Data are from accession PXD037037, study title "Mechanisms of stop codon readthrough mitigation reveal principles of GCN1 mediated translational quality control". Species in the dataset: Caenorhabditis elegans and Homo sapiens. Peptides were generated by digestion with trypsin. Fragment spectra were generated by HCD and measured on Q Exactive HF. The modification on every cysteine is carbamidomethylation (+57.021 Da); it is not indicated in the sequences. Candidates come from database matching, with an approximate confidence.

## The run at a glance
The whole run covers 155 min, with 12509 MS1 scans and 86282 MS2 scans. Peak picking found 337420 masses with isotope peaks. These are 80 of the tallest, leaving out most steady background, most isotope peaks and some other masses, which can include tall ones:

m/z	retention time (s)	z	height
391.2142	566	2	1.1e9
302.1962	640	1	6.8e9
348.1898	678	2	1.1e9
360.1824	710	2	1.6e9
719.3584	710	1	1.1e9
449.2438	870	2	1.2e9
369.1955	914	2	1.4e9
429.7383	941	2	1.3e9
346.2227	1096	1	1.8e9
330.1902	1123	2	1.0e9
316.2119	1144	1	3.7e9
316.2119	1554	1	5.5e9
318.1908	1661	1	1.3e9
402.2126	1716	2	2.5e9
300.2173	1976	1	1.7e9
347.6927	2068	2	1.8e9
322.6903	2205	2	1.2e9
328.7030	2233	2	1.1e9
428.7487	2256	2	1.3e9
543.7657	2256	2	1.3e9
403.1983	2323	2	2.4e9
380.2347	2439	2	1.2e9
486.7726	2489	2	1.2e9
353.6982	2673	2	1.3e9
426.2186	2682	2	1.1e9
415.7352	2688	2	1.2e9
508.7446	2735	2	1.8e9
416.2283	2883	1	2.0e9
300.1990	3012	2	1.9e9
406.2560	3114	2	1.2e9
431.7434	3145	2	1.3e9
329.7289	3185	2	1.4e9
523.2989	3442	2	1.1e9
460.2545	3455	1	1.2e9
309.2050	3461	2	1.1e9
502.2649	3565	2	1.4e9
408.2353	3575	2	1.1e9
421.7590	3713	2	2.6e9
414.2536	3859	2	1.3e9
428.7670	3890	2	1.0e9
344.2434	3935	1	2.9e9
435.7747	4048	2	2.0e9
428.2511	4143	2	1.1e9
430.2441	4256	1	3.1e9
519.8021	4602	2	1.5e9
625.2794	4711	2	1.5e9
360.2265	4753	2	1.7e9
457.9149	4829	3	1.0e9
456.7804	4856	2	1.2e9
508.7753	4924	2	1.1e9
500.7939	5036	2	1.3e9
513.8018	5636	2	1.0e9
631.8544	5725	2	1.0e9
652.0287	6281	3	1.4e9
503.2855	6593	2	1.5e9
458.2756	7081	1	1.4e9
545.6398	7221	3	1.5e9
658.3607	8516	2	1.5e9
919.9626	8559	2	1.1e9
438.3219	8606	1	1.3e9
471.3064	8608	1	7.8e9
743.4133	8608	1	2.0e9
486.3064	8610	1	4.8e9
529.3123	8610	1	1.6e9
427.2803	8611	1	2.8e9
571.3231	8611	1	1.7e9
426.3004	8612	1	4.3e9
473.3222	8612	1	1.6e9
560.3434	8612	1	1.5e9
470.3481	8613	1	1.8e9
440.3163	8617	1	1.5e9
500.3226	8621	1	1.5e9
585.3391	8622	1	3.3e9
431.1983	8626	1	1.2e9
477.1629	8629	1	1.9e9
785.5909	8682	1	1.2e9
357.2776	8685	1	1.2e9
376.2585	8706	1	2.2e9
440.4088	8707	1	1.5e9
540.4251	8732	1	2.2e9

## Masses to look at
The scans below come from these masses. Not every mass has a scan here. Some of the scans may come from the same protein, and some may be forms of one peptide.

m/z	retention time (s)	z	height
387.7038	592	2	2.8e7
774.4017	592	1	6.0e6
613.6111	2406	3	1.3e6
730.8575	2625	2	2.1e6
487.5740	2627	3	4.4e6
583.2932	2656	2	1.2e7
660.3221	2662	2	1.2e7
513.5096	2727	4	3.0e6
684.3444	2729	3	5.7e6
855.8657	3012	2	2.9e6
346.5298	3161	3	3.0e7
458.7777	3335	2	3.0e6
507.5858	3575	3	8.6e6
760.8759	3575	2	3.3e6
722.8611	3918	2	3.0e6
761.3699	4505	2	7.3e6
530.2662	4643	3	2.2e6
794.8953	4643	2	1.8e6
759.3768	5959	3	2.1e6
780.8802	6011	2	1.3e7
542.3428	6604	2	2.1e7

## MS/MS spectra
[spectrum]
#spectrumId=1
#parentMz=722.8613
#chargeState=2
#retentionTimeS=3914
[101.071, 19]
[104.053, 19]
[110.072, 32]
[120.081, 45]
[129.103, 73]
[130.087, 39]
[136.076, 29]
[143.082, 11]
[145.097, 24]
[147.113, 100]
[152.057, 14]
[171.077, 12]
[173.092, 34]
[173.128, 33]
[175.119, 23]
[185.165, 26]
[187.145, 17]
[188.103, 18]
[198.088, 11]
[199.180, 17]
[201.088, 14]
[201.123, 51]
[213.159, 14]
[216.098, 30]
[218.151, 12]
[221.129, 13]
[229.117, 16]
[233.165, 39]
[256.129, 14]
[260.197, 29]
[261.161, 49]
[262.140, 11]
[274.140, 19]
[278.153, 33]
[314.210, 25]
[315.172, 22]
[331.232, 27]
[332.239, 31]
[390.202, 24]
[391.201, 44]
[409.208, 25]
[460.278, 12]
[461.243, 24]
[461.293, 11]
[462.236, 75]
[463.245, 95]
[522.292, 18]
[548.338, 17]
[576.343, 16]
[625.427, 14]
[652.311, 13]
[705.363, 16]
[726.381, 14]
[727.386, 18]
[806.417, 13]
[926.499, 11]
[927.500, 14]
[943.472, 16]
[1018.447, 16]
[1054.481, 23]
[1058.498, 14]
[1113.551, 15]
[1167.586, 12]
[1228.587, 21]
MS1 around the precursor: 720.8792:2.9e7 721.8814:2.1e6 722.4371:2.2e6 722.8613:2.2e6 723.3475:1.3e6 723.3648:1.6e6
First choice: TATLDHTANELMK 0.99
Source protein: Spectrin beta chain (sma-1, G5EFW3)
Matched peaks:
mz,ion
147.113,y1
278.153,y2
705.363,y6
806.417,y7
943.472,y8
1058.498,y9
173.092,b2
274.140,b3
1054.481,b10
129.103,y1-H2O
130.087,y1-NH3
256.129,b3-H2O
145.097,a2
104.053,Imm-M
110.072,Imm-H

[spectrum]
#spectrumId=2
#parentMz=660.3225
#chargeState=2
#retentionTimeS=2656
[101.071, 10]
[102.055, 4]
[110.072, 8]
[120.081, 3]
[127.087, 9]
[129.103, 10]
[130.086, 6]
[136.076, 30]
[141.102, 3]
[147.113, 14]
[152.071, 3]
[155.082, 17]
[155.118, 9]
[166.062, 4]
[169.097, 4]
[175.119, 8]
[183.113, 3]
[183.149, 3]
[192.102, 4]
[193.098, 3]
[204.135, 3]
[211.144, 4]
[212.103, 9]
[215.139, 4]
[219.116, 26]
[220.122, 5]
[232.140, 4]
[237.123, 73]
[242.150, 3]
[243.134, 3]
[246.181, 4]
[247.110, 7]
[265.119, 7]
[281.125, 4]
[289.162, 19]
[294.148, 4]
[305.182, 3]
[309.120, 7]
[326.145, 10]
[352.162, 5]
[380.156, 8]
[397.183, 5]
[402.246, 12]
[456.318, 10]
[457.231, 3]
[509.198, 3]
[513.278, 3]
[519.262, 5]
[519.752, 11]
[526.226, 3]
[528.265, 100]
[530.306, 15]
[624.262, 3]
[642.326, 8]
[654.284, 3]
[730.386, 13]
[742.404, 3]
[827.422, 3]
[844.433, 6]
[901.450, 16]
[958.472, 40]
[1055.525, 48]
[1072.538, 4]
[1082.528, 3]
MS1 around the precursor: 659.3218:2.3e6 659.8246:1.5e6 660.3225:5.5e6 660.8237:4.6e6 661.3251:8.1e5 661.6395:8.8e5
First choice: TYPGGNAEQIGGR 0.99
Source protein: Spectrin beta chain (sma-1, G5EFW3)
Matched peaks:
mz,ion
175.119,y1
232.140,y2
289.162,y3
402.246,y4
530.306,y5
730.386,y7
844.433,y8
901.450,y9
958.472,y10
1055.525,y11
528.265,y11++
265.119,b2
513.278,y5-NH3
642.326,y6-NH3
519.262,y11-H2O++
519.752,y11-NH3++
247.110,b2-H2O
237.123,a2
127.087,PG-CO internal
155.082,PG internal
212.103,PGG internal
242.150,QI internal
326.145,PGGN internal
397.183,PGGNA internal
526.226,PGGNAE internal
101.071,Imm-Q
102.055,Imm-E
136.076,Imm-Y

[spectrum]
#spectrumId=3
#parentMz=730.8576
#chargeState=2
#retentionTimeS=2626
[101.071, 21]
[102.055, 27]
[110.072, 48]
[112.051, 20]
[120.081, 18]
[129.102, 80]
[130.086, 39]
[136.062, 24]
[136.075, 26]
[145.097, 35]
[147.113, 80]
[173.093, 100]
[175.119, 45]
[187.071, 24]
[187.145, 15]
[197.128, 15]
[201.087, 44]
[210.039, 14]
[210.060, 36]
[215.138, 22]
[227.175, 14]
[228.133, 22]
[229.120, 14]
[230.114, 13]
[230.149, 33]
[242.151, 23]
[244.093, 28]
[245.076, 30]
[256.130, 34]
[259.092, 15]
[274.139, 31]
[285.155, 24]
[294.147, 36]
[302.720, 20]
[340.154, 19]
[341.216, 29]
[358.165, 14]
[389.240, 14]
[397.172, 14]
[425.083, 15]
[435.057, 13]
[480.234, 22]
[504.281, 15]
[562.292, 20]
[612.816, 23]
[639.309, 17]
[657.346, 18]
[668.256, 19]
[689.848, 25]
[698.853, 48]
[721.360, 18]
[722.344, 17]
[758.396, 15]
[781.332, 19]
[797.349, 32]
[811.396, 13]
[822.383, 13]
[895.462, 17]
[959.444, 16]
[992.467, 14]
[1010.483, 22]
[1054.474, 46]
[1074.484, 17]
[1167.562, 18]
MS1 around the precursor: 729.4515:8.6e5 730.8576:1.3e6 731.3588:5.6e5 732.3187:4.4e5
Compared with scan 1, the neutral mass is about 15.99 Da heavier. Shared peaks include that scan's b2, b3, b10 and y1. Moved by the same mass: scan 1's y2 to 294.147, y6 to 721.360, y8 to 959.444, y9 to 1074.484.
First choice: TATLDHTANELM(+15.99)K 0.99
Source protein: Spectrin beta chain (sma-1, G5EFW3)
Matched peaks:
mz,ion
147.113,y1
294.147,y2
721.360,y6
959.444,y8
480.234,y8++
1074.484,y9
173.093,b2
274.139,b3
639.309,b6
811.396,b8
1054.474,b10
1167.562,b11
129.102,y1-H2O
130.086,y1-NH3
230.149,y2-CH4SO
895.462,y8-CH4SO
1010.483,y9-CH4SO
256.130,b3-H2O
145.097,a2
698.853,p-CH4SO++
722.344,p-NH3++
102.055,Imm-E
110.072,Imm-H

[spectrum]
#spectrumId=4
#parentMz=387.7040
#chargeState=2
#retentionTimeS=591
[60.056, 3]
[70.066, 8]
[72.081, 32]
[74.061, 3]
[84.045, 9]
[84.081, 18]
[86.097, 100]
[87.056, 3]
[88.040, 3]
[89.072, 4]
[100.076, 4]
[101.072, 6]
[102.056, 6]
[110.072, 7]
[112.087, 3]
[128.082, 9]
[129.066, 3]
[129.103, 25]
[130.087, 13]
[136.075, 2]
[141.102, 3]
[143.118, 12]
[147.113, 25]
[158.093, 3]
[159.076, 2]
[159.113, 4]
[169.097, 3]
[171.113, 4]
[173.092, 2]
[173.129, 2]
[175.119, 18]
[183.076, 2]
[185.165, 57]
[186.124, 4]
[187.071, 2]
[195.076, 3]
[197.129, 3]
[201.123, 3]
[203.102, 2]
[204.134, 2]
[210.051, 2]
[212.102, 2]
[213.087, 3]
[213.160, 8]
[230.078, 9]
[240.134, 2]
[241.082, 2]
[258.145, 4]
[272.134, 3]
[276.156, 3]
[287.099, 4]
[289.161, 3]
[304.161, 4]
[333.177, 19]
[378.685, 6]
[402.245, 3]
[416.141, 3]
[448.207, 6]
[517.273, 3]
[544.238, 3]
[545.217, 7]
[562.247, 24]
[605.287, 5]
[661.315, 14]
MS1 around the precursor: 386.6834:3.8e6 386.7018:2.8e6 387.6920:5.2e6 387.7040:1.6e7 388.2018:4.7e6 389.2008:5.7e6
First choice: LVNDGEK 0.99
Source protein: Spectrin beta chain (sma-1, G5EFW3)
Matched peaks:
mz,ion
147.113,y1
276.156,y2
333.177,y3
448.207,y4
562.247,y5
661.315,y6
213.160,b2
129.103,y1-H2O
130.087,y1-NH3
258.145,y2-H2O
544.238,y5-H2O
545.217,y5-NH3
185.165,a2
159.076,GE-CO internal
187.071,GE internal
230.078,ND internal
287.099,NDG internal
416.141,NDGE internal
72.081,Imm-V
84.045,Imm-E-H2O
84.081,Imm-K-NH3
86.097,Imm-L/I
87.056,Imm-N
88.040,Imm-D
102.056,Imm-E

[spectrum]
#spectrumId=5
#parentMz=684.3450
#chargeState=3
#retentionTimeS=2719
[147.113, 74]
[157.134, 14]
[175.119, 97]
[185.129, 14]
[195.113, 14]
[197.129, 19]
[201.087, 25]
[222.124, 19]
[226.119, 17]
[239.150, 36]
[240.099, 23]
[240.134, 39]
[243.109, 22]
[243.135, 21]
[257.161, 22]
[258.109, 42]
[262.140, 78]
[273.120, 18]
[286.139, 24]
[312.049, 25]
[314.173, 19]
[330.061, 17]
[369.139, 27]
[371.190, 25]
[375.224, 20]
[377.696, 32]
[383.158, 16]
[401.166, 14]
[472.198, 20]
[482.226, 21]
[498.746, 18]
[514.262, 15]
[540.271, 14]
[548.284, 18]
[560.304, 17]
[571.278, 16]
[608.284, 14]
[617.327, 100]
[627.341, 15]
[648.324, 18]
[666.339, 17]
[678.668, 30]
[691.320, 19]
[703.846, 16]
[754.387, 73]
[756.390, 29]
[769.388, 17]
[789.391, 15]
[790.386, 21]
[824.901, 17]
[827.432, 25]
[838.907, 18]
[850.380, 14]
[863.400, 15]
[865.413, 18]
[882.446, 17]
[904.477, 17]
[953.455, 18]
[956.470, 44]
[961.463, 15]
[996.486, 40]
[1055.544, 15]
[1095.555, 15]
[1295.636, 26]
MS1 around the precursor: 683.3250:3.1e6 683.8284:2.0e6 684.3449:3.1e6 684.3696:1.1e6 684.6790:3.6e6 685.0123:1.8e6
First choice: KQEQLEAEVNQHGGQIDK 0.99
Source protein: Spectrin beta chain (sma-1, G5EFW3)
Matched peaks:
mz,ion
147.113,y1
262.140,y2
375.224,y3
560.304,y5
617.327,y6
754.387,y7
377.696,y7++
882.446,y8
996.486,y9
498.746,y9++
1095.555,y10
548.284,y10++
1295.636,y12
648.324,y12++
769.388,y14++
257.161,b2
514.262,b4
627.341,b5
756.390,b6
827.432,b7
956.470,b8
1055.544,b9
838.907,b15++
865.413,y8-NH3
824.901,y15-NH3++
953.455,y17-NH3++
239.150,b2-H2O
240.134,b2-NH3
678.668,p-NH3+++
201.087,EA internal
240.099,QE-H2O internal
243.109,NQ internal
243.135,LE internal
258.109,QE internal
314.173,LEA internal

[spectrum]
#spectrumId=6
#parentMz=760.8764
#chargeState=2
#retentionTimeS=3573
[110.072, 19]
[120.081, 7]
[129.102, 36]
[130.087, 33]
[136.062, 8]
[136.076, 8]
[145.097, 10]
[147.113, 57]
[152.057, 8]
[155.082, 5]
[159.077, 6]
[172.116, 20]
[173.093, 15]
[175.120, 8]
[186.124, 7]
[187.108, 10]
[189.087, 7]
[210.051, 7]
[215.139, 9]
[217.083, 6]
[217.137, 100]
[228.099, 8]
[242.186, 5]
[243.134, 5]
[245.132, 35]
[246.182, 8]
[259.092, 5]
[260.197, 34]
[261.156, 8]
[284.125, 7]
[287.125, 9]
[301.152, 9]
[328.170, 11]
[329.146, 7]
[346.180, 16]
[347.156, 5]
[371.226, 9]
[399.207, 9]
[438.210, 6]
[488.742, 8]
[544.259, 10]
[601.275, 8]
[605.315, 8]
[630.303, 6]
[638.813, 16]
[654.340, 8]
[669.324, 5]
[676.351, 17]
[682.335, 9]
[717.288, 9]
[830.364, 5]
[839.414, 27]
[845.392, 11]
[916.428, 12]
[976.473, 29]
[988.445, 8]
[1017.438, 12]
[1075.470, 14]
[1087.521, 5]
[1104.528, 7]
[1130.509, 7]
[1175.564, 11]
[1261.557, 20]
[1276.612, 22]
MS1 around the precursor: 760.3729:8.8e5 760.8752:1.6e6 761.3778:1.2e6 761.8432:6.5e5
First choice: MITAQHYASEEIK 0.99
Source protein: Spectrin beta chain (sma-1, G5EFW3)
Matched peaks:
mz,ion
147.113,y1
260.197,y2
605.315,y5
676.351,y6
839.414,y7
976.473,y8
488.742,y8++
1104.528,y9
1175.564,y10
1276.612,y11
638.813,y11++
245.132,b2
346.180,b3
682.335,b6
845.392,b7
916.428,b8
1261.557,b11
129.102,y1-H2O
130.087,y1-NH3
242.186,y2-H2O
371.226,y3-H2O
544.259,y9-NH3++
630.303,y11-NH3++
328.170,b3-H2O
399.207,b4-H2O
217.137,a2
654.340,a6
145.097,TA-CO internal
155.082,TA-H2O internal
159.077,AS internal
173.093,TA internal
189.087,SE-CO internal
215.139,IT internal
217.083,SE internal
243.134,EI internal
259.092,EE internal
301.152,TAQ internal
438.210,TAQH internal
110.072,Imm-H
136.076,Imm-Y

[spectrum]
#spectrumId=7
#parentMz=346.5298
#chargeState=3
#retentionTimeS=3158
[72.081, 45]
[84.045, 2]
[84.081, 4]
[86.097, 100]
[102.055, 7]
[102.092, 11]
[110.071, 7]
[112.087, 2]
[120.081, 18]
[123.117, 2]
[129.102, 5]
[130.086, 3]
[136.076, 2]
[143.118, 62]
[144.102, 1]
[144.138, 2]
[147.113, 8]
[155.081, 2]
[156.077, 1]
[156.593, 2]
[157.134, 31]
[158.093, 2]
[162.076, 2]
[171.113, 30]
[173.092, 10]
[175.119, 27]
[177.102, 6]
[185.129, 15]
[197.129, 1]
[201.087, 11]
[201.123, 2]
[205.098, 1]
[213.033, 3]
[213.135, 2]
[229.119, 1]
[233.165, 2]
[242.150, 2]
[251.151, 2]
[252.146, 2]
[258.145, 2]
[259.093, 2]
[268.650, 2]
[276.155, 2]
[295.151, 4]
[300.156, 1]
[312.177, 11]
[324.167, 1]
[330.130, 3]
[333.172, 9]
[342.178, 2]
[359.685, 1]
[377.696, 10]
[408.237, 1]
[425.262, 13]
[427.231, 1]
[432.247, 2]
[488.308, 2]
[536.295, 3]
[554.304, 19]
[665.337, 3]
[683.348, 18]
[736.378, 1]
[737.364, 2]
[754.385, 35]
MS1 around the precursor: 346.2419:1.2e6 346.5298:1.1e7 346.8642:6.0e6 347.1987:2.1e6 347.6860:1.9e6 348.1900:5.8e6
First choice: LAVAEELHR 0.99
Source protein: Spectrin beta chain (sma-1, G5EFW3)
Matched peaks:
mz,ion
175.119,y1
312.177,y2
156.593,y2++
425.262,y3
213.135,y3++
554.304,y4
683.348,y5
342.178,y5++
754.385,y6
377.696,y6++
427.231,y7++
185.129,b2
158.093,y1-NH3
295.151,y2-NH3
408.237,y3-NH3
536.295,y4-H2O
268.650,y4-H2O++
665.337,y5-H2O
333.172,y5-H2O++
736.378,y6-H2O
737.364,y6-NH3
157.134,a2
143.118,AV-CO internal
171.113,AV internal
173.092,AE-CO internal
201.087,AE internal
242.150,AVA internal
251.151,LH internal
259.093,EE internal
300.156,VAE internal
330.130,AEE internal
72.081,Imm-V
84.045,Imm-E-H2O
86.097,Imm-L/I
102.055,Imm-E
110.071,Imm-H
112.087,Imm-R-NH3

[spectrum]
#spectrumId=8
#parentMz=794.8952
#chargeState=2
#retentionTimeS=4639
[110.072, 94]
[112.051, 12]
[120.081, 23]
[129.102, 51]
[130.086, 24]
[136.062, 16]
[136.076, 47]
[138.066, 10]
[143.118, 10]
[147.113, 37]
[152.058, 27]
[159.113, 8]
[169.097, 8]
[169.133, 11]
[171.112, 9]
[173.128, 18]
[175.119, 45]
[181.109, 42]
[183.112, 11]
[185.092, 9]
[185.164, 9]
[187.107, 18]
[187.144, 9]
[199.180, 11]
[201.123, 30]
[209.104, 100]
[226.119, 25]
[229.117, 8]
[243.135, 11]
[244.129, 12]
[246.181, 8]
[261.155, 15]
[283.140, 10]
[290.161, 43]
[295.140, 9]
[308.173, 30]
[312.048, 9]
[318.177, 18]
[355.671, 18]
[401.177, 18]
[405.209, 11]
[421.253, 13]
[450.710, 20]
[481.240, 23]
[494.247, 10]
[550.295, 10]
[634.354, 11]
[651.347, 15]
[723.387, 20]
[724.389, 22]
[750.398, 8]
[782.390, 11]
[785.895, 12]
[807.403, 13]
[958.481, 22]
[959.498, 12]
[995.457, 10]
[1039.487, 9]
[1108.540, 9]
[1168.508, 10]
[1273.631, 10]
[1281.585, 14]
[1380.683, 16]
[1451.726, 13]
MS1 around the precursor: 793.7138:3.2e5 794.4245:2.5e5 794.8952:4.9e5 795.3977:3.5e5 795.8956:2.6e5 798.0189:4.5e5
First choice: HAVLEQEMGLYGNK 0.99
Source protein: Spectrin beta chain (sma-1, G5EFW3)
Matched peaks:
mz,ion
147.113,y1
261.155,y2
318.177,y3
481.240,y4
651.347,y6
782.390,y7
1039.487,y9
1168.508,y10
1380.683,y12
1451.726,y13
209.104,b2
308.173,b3
421.253,b4
550.295,b5
807.403,b7
995.457,b9
1108.540,b10
129.102,y1-H2O
130.086,y1-NH3
244.129,y2-NH3
290.161,b3-H2O
181.109,a2
785.895,p-H2O++
143.118,AV-CO internal
171.112,AV internal
243.135,LE internal
110.072,Imm-H
136.076,Imm-Y

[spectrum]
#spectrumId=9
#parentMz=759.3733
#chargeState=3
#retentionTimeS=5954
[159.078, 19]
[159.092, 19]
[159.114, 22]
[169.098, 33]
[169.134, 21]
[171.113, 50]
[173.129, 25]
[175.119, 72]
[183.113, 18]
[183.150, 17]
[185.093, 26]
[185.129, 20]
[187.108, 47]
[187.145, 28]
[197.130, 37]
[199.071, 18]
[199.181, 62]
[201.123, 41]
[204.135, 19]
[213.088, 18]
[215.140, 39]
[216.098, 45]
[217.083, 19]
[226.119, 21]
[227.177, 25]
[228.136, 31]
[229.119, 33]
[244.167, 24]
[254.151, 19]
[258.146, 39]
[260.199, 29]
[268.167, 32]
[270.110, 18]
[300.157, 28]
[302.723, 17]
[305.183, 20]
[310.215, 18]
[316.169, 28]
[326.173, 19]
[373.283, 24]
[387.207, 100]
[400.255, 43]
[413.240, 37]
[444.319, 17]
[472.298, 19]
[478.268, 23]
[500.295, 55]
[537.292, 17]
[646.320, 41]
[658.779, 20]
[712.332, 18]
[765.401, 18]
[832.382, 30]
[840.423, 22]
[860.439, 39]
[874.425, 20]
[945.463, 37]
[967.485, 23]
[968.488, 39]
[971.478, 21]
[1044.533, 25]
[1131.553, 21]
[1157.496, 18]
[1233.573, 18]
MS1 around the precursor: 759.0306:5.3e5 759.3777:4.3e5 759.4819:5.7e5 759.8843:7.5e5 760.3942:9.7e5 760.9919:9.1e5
First choice: LDGTRSDSIVDEQTLDEINR 0.90
Source protein: Spectrin beta chain (sma-1, G5EFW3)
Matched peaks:
mz,ion
175.119,y1
646.320,y5
860.439,y7
229.119,b2
832.382,b8
945.463,b9
1044.533,b10
971.478,y8-NH3
201.123,a2
258.146,a3

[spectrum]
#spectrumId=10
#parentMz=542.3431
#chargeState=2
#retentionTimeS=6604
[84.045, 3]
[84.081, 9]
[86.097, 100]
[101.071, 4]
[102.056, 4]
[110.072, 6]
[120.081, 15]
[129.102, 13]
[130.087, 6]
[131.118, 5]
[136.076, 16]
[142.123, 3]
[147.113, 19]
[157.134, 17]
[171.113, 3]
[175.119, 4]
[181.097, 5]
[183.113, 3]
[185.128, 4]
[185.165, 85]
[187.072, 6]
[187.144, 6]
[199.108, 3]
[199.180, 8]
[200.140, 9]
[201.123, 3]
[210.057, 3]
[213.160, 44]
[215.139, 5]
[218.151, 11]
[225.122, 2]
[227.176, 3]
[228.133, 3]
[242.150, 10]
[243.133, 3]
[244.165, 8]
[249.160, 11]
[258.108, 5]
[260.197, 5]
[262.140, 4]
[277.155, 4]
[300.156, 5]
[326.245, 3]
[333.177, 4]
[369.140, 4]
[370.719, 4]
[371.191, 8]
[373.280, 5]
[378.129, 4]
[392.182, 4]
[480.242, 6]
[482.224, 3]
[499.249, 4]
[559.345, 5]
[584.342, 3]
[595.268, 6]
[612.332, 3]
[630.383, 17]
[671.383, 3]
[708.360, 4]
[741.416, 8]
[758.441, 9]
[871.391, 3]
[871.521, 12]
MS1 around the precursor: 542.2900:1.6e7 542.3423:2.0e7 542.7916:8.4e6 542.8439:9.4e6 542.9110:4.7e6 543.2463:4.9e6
First choice: VLLQAGELIK 0.99
Source protein: Spectrin beta chain (sma-1, G5EFW3)
Matched peaks:
mz,ion
147.113,y1
260.197,y2
373.280,y3
559.345,y5
630.383,y6
758.441,y7
871.521,y8
213.160,b2
326.245,b3
129.102,y1-H2O
130.087,y1-NH3
741.416,y7-NH3
370.719,y7-H2O++
185.165,a2
187.072,GE internal
199.180,LL-CO internal
215.139,EL-CO internal
225.122,EL-H2O internal
227.176,LL internal
242.150,LQ internal
243.133,EL internal
258.108,AGE internal
300.156,GEL internal
371.191,AGEL internal
84.045,Imm-E-H2O
84.081,Imm-K-NH3
86.097,Imm-L/I
101.071,Imm-Q
102.056,Imm-E

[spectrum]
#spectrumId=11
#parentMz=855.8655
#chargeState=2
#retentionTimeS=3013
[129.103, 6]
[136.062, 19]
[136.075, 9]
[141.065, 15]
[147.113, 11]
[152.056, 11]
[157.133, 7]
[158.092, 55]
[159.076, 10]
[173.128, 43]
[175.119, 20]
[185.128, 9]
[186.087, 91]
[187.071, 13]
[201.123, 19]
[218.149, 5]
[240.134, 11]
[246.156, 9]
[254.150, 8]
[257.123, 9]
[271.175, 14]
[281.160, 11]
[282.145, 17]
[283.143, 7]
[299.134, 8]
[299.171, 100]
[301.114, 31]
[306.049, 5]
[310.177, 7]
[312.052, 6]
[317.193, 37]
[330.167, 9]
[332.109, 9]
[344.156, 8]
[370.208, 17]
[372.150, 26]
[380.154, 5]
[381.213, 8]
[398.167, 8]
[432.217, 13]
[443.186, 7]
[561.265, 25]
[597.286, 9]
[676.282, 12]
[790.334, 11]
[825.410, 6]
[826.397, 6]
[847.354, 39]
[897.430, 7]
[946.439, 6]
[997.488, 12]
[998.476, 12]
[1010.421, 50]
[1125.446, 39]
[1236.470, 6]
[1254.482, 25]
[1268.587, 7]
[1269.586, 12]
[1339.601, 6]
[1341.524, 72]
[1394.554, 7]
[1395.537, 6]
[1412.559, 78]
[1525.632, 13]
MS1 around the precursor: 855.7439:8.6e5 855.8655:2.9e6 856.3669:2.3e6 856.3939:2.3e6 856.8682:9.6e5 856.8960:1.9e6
First choice: NALASEDYGNDEDAAR 0.99
Source protein: Spectrin beta chain (sma-1, G5EFW3)
Matched peaks:
mz,ion
175.119,y1
246.156,y2
317.193,y3
432.217,y4
561.265,y5
676.282,y6
790.334,y7
847.354,y8
1010.421,y9
1125.446,y10
1254.482,y11
1341.524,y12
1412.559,y13
1525.632,y14
186.087,b2
299.171,b3
370.208,b4
1236.470,y11-H2O
1395.537,y13-NH3
281.160,b3-H2O
282.145,b3-NH3
158.092,a2
271.175,a3
141.065,AS-H2O internal
157.133,AL-CO internal
159.076,AS internal
185.128,AL internal
187.071,DA internal
332.109,SED internal
136.075,Imm-Y

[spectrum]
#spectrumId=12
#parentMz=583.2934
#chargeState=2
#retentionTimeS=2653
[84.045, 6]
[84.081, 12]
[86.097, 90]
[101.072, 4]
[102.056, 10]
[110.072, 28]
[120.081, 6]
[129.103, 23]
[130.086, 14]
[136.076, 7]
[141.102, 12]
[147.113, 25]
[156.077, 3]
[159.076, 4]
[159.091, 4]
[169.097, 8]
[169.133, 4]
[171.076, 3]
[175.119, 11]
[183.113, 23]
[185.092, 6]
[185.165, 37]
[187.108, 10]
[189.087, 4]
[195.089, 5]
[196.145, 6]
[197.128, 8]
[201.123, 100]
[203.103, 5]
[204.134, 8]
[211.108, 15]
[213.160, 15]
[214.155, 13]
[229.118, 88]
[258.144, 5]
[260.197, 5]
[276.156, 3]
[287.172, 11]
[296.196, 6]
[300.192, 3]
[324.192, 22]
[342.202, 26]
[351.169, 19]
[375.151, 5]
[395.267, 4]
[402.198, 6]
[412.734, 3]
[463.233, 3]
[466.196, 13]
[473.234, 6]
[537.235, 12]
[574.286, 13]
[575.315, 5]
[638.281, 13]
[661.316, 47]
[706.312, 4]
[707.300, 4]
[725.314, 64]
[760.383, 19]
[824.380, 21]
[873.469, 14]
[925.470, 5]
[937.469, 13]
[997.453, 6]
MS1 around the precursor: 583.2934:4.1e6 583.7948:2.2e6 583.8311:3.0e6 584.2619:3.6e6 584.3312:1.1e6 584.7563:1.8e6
First choice: EVLVSTADM(+15.99)GK 0.99
Source protein: Spectrin beta chain (sma-1, G5EFW3)
Matched peaks:
mz,ion
147.113,y1
204.134,y2
351.169,y3
466.196,y4
537.235,y5
638.281,y6
725.314,y7
824.380,y8
937.469,y9
229.118,b2
342.202,b3
129.103,y1-H2O
130.086,y1-NH3
187.108,y2-NH3
287.172,y3-CH4SO
402.198,y4-CH4SO
473.234,y5-CH4SO
661.316,y7-CH4SO
707.300,y7-H2O
760.383,y8-CH4SO
873.469,y9-CH4SO
211.108,b2-H2O
324.192,b3-H2O
102.056,a1
201.123,a2
574.286,p-H2O++
171.076,ST-H2O internal
185.165,VL-CO internal
189.087,ST internal
213.160,VL internal
300.192,LVS internal
375.151,STAD internal
84.045,Imm-E-H2O
84.081,Imm-K-NH3
86.097,Imm-L/I

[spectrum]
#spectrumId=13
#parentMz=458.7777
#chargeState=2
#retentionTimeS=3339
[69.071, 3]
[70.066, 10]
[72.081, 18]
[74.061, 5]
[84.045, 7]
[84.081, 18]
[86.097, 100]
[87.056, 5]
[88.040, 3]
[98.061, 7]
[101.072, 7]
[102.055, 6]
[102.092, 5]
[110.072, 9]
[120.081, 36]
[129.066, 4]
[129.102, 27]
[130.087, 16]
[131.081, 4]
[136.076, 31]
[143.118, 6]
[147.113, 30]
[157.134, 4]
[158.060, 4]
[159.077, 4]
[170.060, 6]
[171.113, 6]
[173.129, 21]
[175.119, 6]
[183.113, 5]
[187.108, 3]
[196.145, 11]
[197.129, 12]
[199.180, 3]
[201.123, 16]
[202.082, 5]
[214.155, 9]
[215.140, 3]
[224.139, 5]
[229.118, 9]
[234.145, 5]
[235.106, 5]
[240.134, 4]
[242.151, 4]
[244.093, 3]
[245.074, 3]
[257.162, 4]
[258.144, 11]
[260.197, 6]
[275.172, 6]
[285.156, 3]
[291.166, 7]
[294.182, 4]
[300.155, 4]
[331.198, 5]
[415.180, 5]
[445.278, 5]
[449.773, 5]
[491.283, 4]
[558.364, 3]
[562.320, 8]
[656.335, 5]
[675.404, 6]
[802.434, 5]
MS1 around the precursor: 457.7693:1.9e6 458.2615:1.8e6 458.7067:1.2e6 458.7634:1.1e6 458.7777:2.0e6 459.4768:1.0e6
First choice: QIIASIGSK 0.90
Source protein: Spectrin beta chain (sma-1, G5EFW3)
Matched peaks:
mz,ion
147.113,y1
234.145,y2
291.166,y3
491.283,y5
562.320,y6
675.404,y7
242.151,b2
129.102,y1-H2O
130.087,y1-NH3
224.139,b2-H2O
101.072,a1
214.155,a2
449.773,p-H2O++
240.134,SIG-H2O internal
258.144,SIG internal
84.045,Imm-Q-NH3
84.081,Imm-K-NH3
86.097,Imm-L/I

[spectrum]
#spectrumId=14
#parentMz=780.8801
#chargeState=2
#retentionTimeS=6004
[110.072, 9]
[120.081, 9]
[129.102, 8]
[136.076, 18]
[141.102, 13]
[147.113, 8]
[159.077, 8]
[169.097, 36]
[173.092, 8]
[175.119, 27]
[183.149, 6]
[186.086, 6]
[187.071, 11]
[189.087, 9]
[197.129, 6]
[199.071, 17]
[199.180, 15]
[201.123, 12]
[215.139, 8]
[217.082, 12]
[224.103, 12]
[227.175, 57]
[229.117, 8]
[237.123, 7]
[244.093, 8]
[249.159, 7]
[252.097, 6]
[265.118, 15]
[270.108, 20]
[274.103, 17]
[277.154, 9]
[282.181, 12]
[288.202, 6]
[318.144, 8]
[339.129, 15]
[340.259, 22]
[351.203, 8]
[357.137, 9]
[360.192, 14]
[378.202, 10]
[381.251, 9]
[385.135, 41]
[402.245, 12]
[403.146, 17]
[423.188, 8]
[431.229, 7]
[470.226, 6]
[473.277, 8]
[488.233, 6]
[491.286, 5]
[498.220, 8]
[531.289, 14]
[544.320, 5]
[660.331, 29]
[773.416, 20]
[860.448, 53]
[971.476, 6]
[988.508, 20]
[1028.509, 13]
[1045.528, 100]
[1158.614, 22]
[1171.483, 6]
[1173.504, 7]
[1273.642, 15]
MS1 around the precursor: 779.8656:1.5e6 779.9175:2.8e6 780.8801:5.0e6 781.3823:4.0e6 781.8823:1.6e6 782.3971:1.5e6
First choice: ESADLGQSIEENLR 0.99
Source protein: Spectrin beta chain (sma-1, G5EFW3)
Matched peaks:
mz,ion
175.119,y1
288.202,y2
402.245,y3
531.289,y4
660.331,y5
773.416,y6
860.448,y7
988.508,y8
1045.528,y9
1158.614,y10
1273.642,y11
217.082,b2
403.146,b4
971.476,y8-NH3
1028.509,y9-NH3
199.071,b2-H2O
270.108,b3-H2O
385.135,b4-H2O
498.220,b5-H2O
189.087,a2
159.077,SA internal
186.086,GQ internal
187.071,AD internal
201.123,SI internal
229.117,DL internal
244.093,EN internal
274.103,SAD internal

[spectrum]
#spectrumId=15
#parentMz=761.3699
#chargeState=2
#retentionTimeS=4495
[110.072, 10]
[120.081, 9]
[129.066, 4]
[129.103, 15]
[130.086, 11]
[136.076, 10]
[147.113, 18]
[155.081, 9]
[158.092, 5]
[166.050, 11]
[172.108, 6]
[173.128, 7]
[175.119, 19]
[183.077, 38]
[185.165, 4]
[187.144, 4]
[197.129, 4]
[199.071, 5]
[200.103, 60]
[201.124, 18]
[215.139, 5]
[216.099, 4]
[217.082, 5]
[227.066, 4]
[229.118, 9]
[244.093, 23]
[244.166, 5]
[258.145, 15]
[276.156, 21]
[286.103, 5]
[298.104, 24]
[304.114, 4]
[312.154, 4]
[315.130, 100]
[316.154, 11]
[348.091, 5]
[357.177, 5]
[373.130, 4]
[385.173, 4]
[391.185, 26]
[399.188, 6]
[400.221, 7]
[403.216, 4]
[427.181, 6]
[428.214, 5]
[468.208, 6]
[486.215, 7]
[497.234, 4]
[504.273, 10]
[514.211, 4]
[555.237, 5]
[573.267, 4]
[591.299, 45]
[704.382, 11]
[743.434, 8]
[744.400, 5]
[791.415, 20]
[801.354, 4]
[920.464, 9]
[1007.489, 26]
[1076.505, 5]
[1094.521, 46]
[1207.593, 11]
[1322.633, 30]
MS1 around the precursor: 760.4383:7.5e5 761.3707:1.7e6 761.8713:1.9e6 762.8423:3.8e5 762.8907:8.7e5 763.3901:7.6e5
First choice: AQDLSSESISIDEK 0.99
Source protein: Spectrin beta chain (sma-1, G5EFW3)
Matched peaks:
mz,ion
147.113,y1
276.156,y2
391.185,y3
591.299,y5
704.382,y6
791.415,y7
920.464,y8
1007.489,y9
1094.521,y10
1322.633,y12
200.103,b2
315.130,b3
428.214,b4
129.103,y1-H2O
130.086,y1-NH3
258.145,y2-H2O
1076.505,y10-H2O
183.077,b2-NH3
298.104,b3-NH3
497.234,b5-H2O
172.108,a2
400.221,a4
173.128,LS-CO internal
199.071,SE-H2O internal
201.124,LS internal
216.099,QD-CO internal
217.082,SE internal
229.118,DL internal
244.093,QD internal
286.103,SSE-H2O internal
304.114,SSE internal
357.177,QDL internal

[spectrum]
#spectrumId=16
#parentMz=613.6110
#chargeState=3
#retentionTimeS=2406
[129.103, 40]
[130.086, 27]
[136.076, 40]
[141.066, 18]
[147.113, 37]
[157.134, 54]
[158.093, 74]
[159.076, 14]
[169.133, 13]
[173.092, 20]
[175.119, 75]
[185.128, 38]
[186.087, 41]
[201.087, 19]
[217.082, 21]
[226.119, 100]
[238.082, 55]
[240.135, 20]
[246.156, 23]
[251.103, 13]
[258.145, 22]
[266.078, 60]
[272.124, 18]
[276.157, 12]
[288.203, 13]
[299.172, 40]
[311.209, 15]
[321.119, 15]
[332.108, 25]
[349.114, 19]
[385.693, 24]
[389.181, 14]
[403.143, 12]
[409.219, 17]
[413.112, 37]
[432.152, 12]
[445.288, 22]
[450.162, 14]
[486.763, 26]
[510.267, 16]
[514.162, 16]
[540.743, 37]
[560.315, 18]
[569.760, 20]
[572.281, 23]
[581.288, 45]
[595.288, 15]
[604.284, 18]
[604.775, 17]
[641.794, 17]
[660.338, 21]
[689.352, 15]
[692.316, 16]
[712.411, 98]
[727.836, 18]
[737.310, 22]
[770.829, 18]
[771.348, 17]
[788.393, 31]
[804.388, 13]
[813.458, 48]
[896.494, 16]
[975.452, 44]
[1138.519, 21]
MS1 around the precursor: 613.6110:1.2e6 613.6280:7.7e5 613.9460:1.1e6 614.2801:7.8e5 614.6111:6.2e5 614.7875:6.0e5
Compared with scan 11, the neutral mass is about 128.09 Da heavier. Recurring here: that scan's b2 and b3. Shifted by that mass: that scan's y3 to 445.288 (y4 here), y4 to 560.315 (y5 here), y5 to 689.352 (y6 here), y6 to 804.388 (y7 here), y8 to 975.452 (y9 here).
First choice: NALASEDYGNDEDAARK 0.99
Source protein: Spectrin beta chain (sma-1, G5EFW3)
Matched peaks:
mz,ion
147.113,y1
445.288,y4
560.315,y5
689.352,y6
804.388,y7
975.452,y9
1138.519,y10
569.760,y10++
770.829,y14++
186.087,b2
299.172,b3
129.103,y1-H2O
130.086,y1-NH3
158.093,a2
332.108,SED internal
403.143,ASED internal
450.162,DYGN internal
136.076,Imm-Y

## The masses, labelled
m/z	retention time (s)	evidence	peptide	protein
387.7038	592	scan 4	LVNDGEK	sma-1
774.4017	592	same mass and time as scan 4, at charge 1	LVNDGEK	sma-1
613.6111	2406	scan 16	NALASEDYGNDEDAARK	sma-1
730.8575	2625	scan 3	TATLDHTANELM(+15.99)K	sma-1
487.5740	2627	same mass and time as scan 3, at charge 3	TATLDHTANELM(+15.99)K	sma-1
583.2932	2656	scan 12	EVLVSTADM(+15.99)GK	sma-1
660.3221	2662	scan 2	TYPGGNAEQIGGR	sma-1
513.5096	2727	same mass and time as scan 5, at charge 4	KQEQLEAEVNQHGGQIDK	sma-1
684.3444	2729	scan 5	KQEQLEAEVNQHGGQIDK	sma-1
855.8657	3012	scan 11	NALASEDYGNDEDAAR	sma-1
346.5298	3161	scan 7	LAVAEELHR	sma-1
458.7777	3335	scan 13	QIIASIGSK	sma-1
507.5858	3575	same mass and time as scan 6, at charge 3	MITAQHYASEEIK	sma-1
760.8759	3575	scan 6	MITAQHYASEEIK	sma-1
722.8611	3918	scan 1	TATLDHTANELMK	sma-1
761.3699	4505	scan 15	AQDLSSESISIDEK	sma-1
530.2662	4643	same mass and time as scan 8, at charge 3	HAVLEQEMGLYGNK	sma-1
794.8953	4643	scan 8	HAVLEQEMGLYGNK	sma-1
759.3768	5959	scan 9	LDGTRSDSIVDEQTLDEINR	sma-1
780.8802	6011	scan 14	ESADLGQSIEENLR	sma-1
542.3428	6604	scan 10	VLLQAGELIK	sma-1

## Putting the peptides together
- Scans 1, 2, 3, 4, 5, 6, 7, 8, 9, 10, 11, 12, 13, 14, 15 and 16: 15 peptides of Spectrin beta chain (sma-1, G5EFW3). These scans cover residues 1599-1612, 1704-1731, 1790-1806, 1883-1896, 1977-1985, 2049-2061, 2146-2165, 2204-2212, 2249-2261, 2325-2338, 2427-2437 and 2449-2468 of its 4166 residues.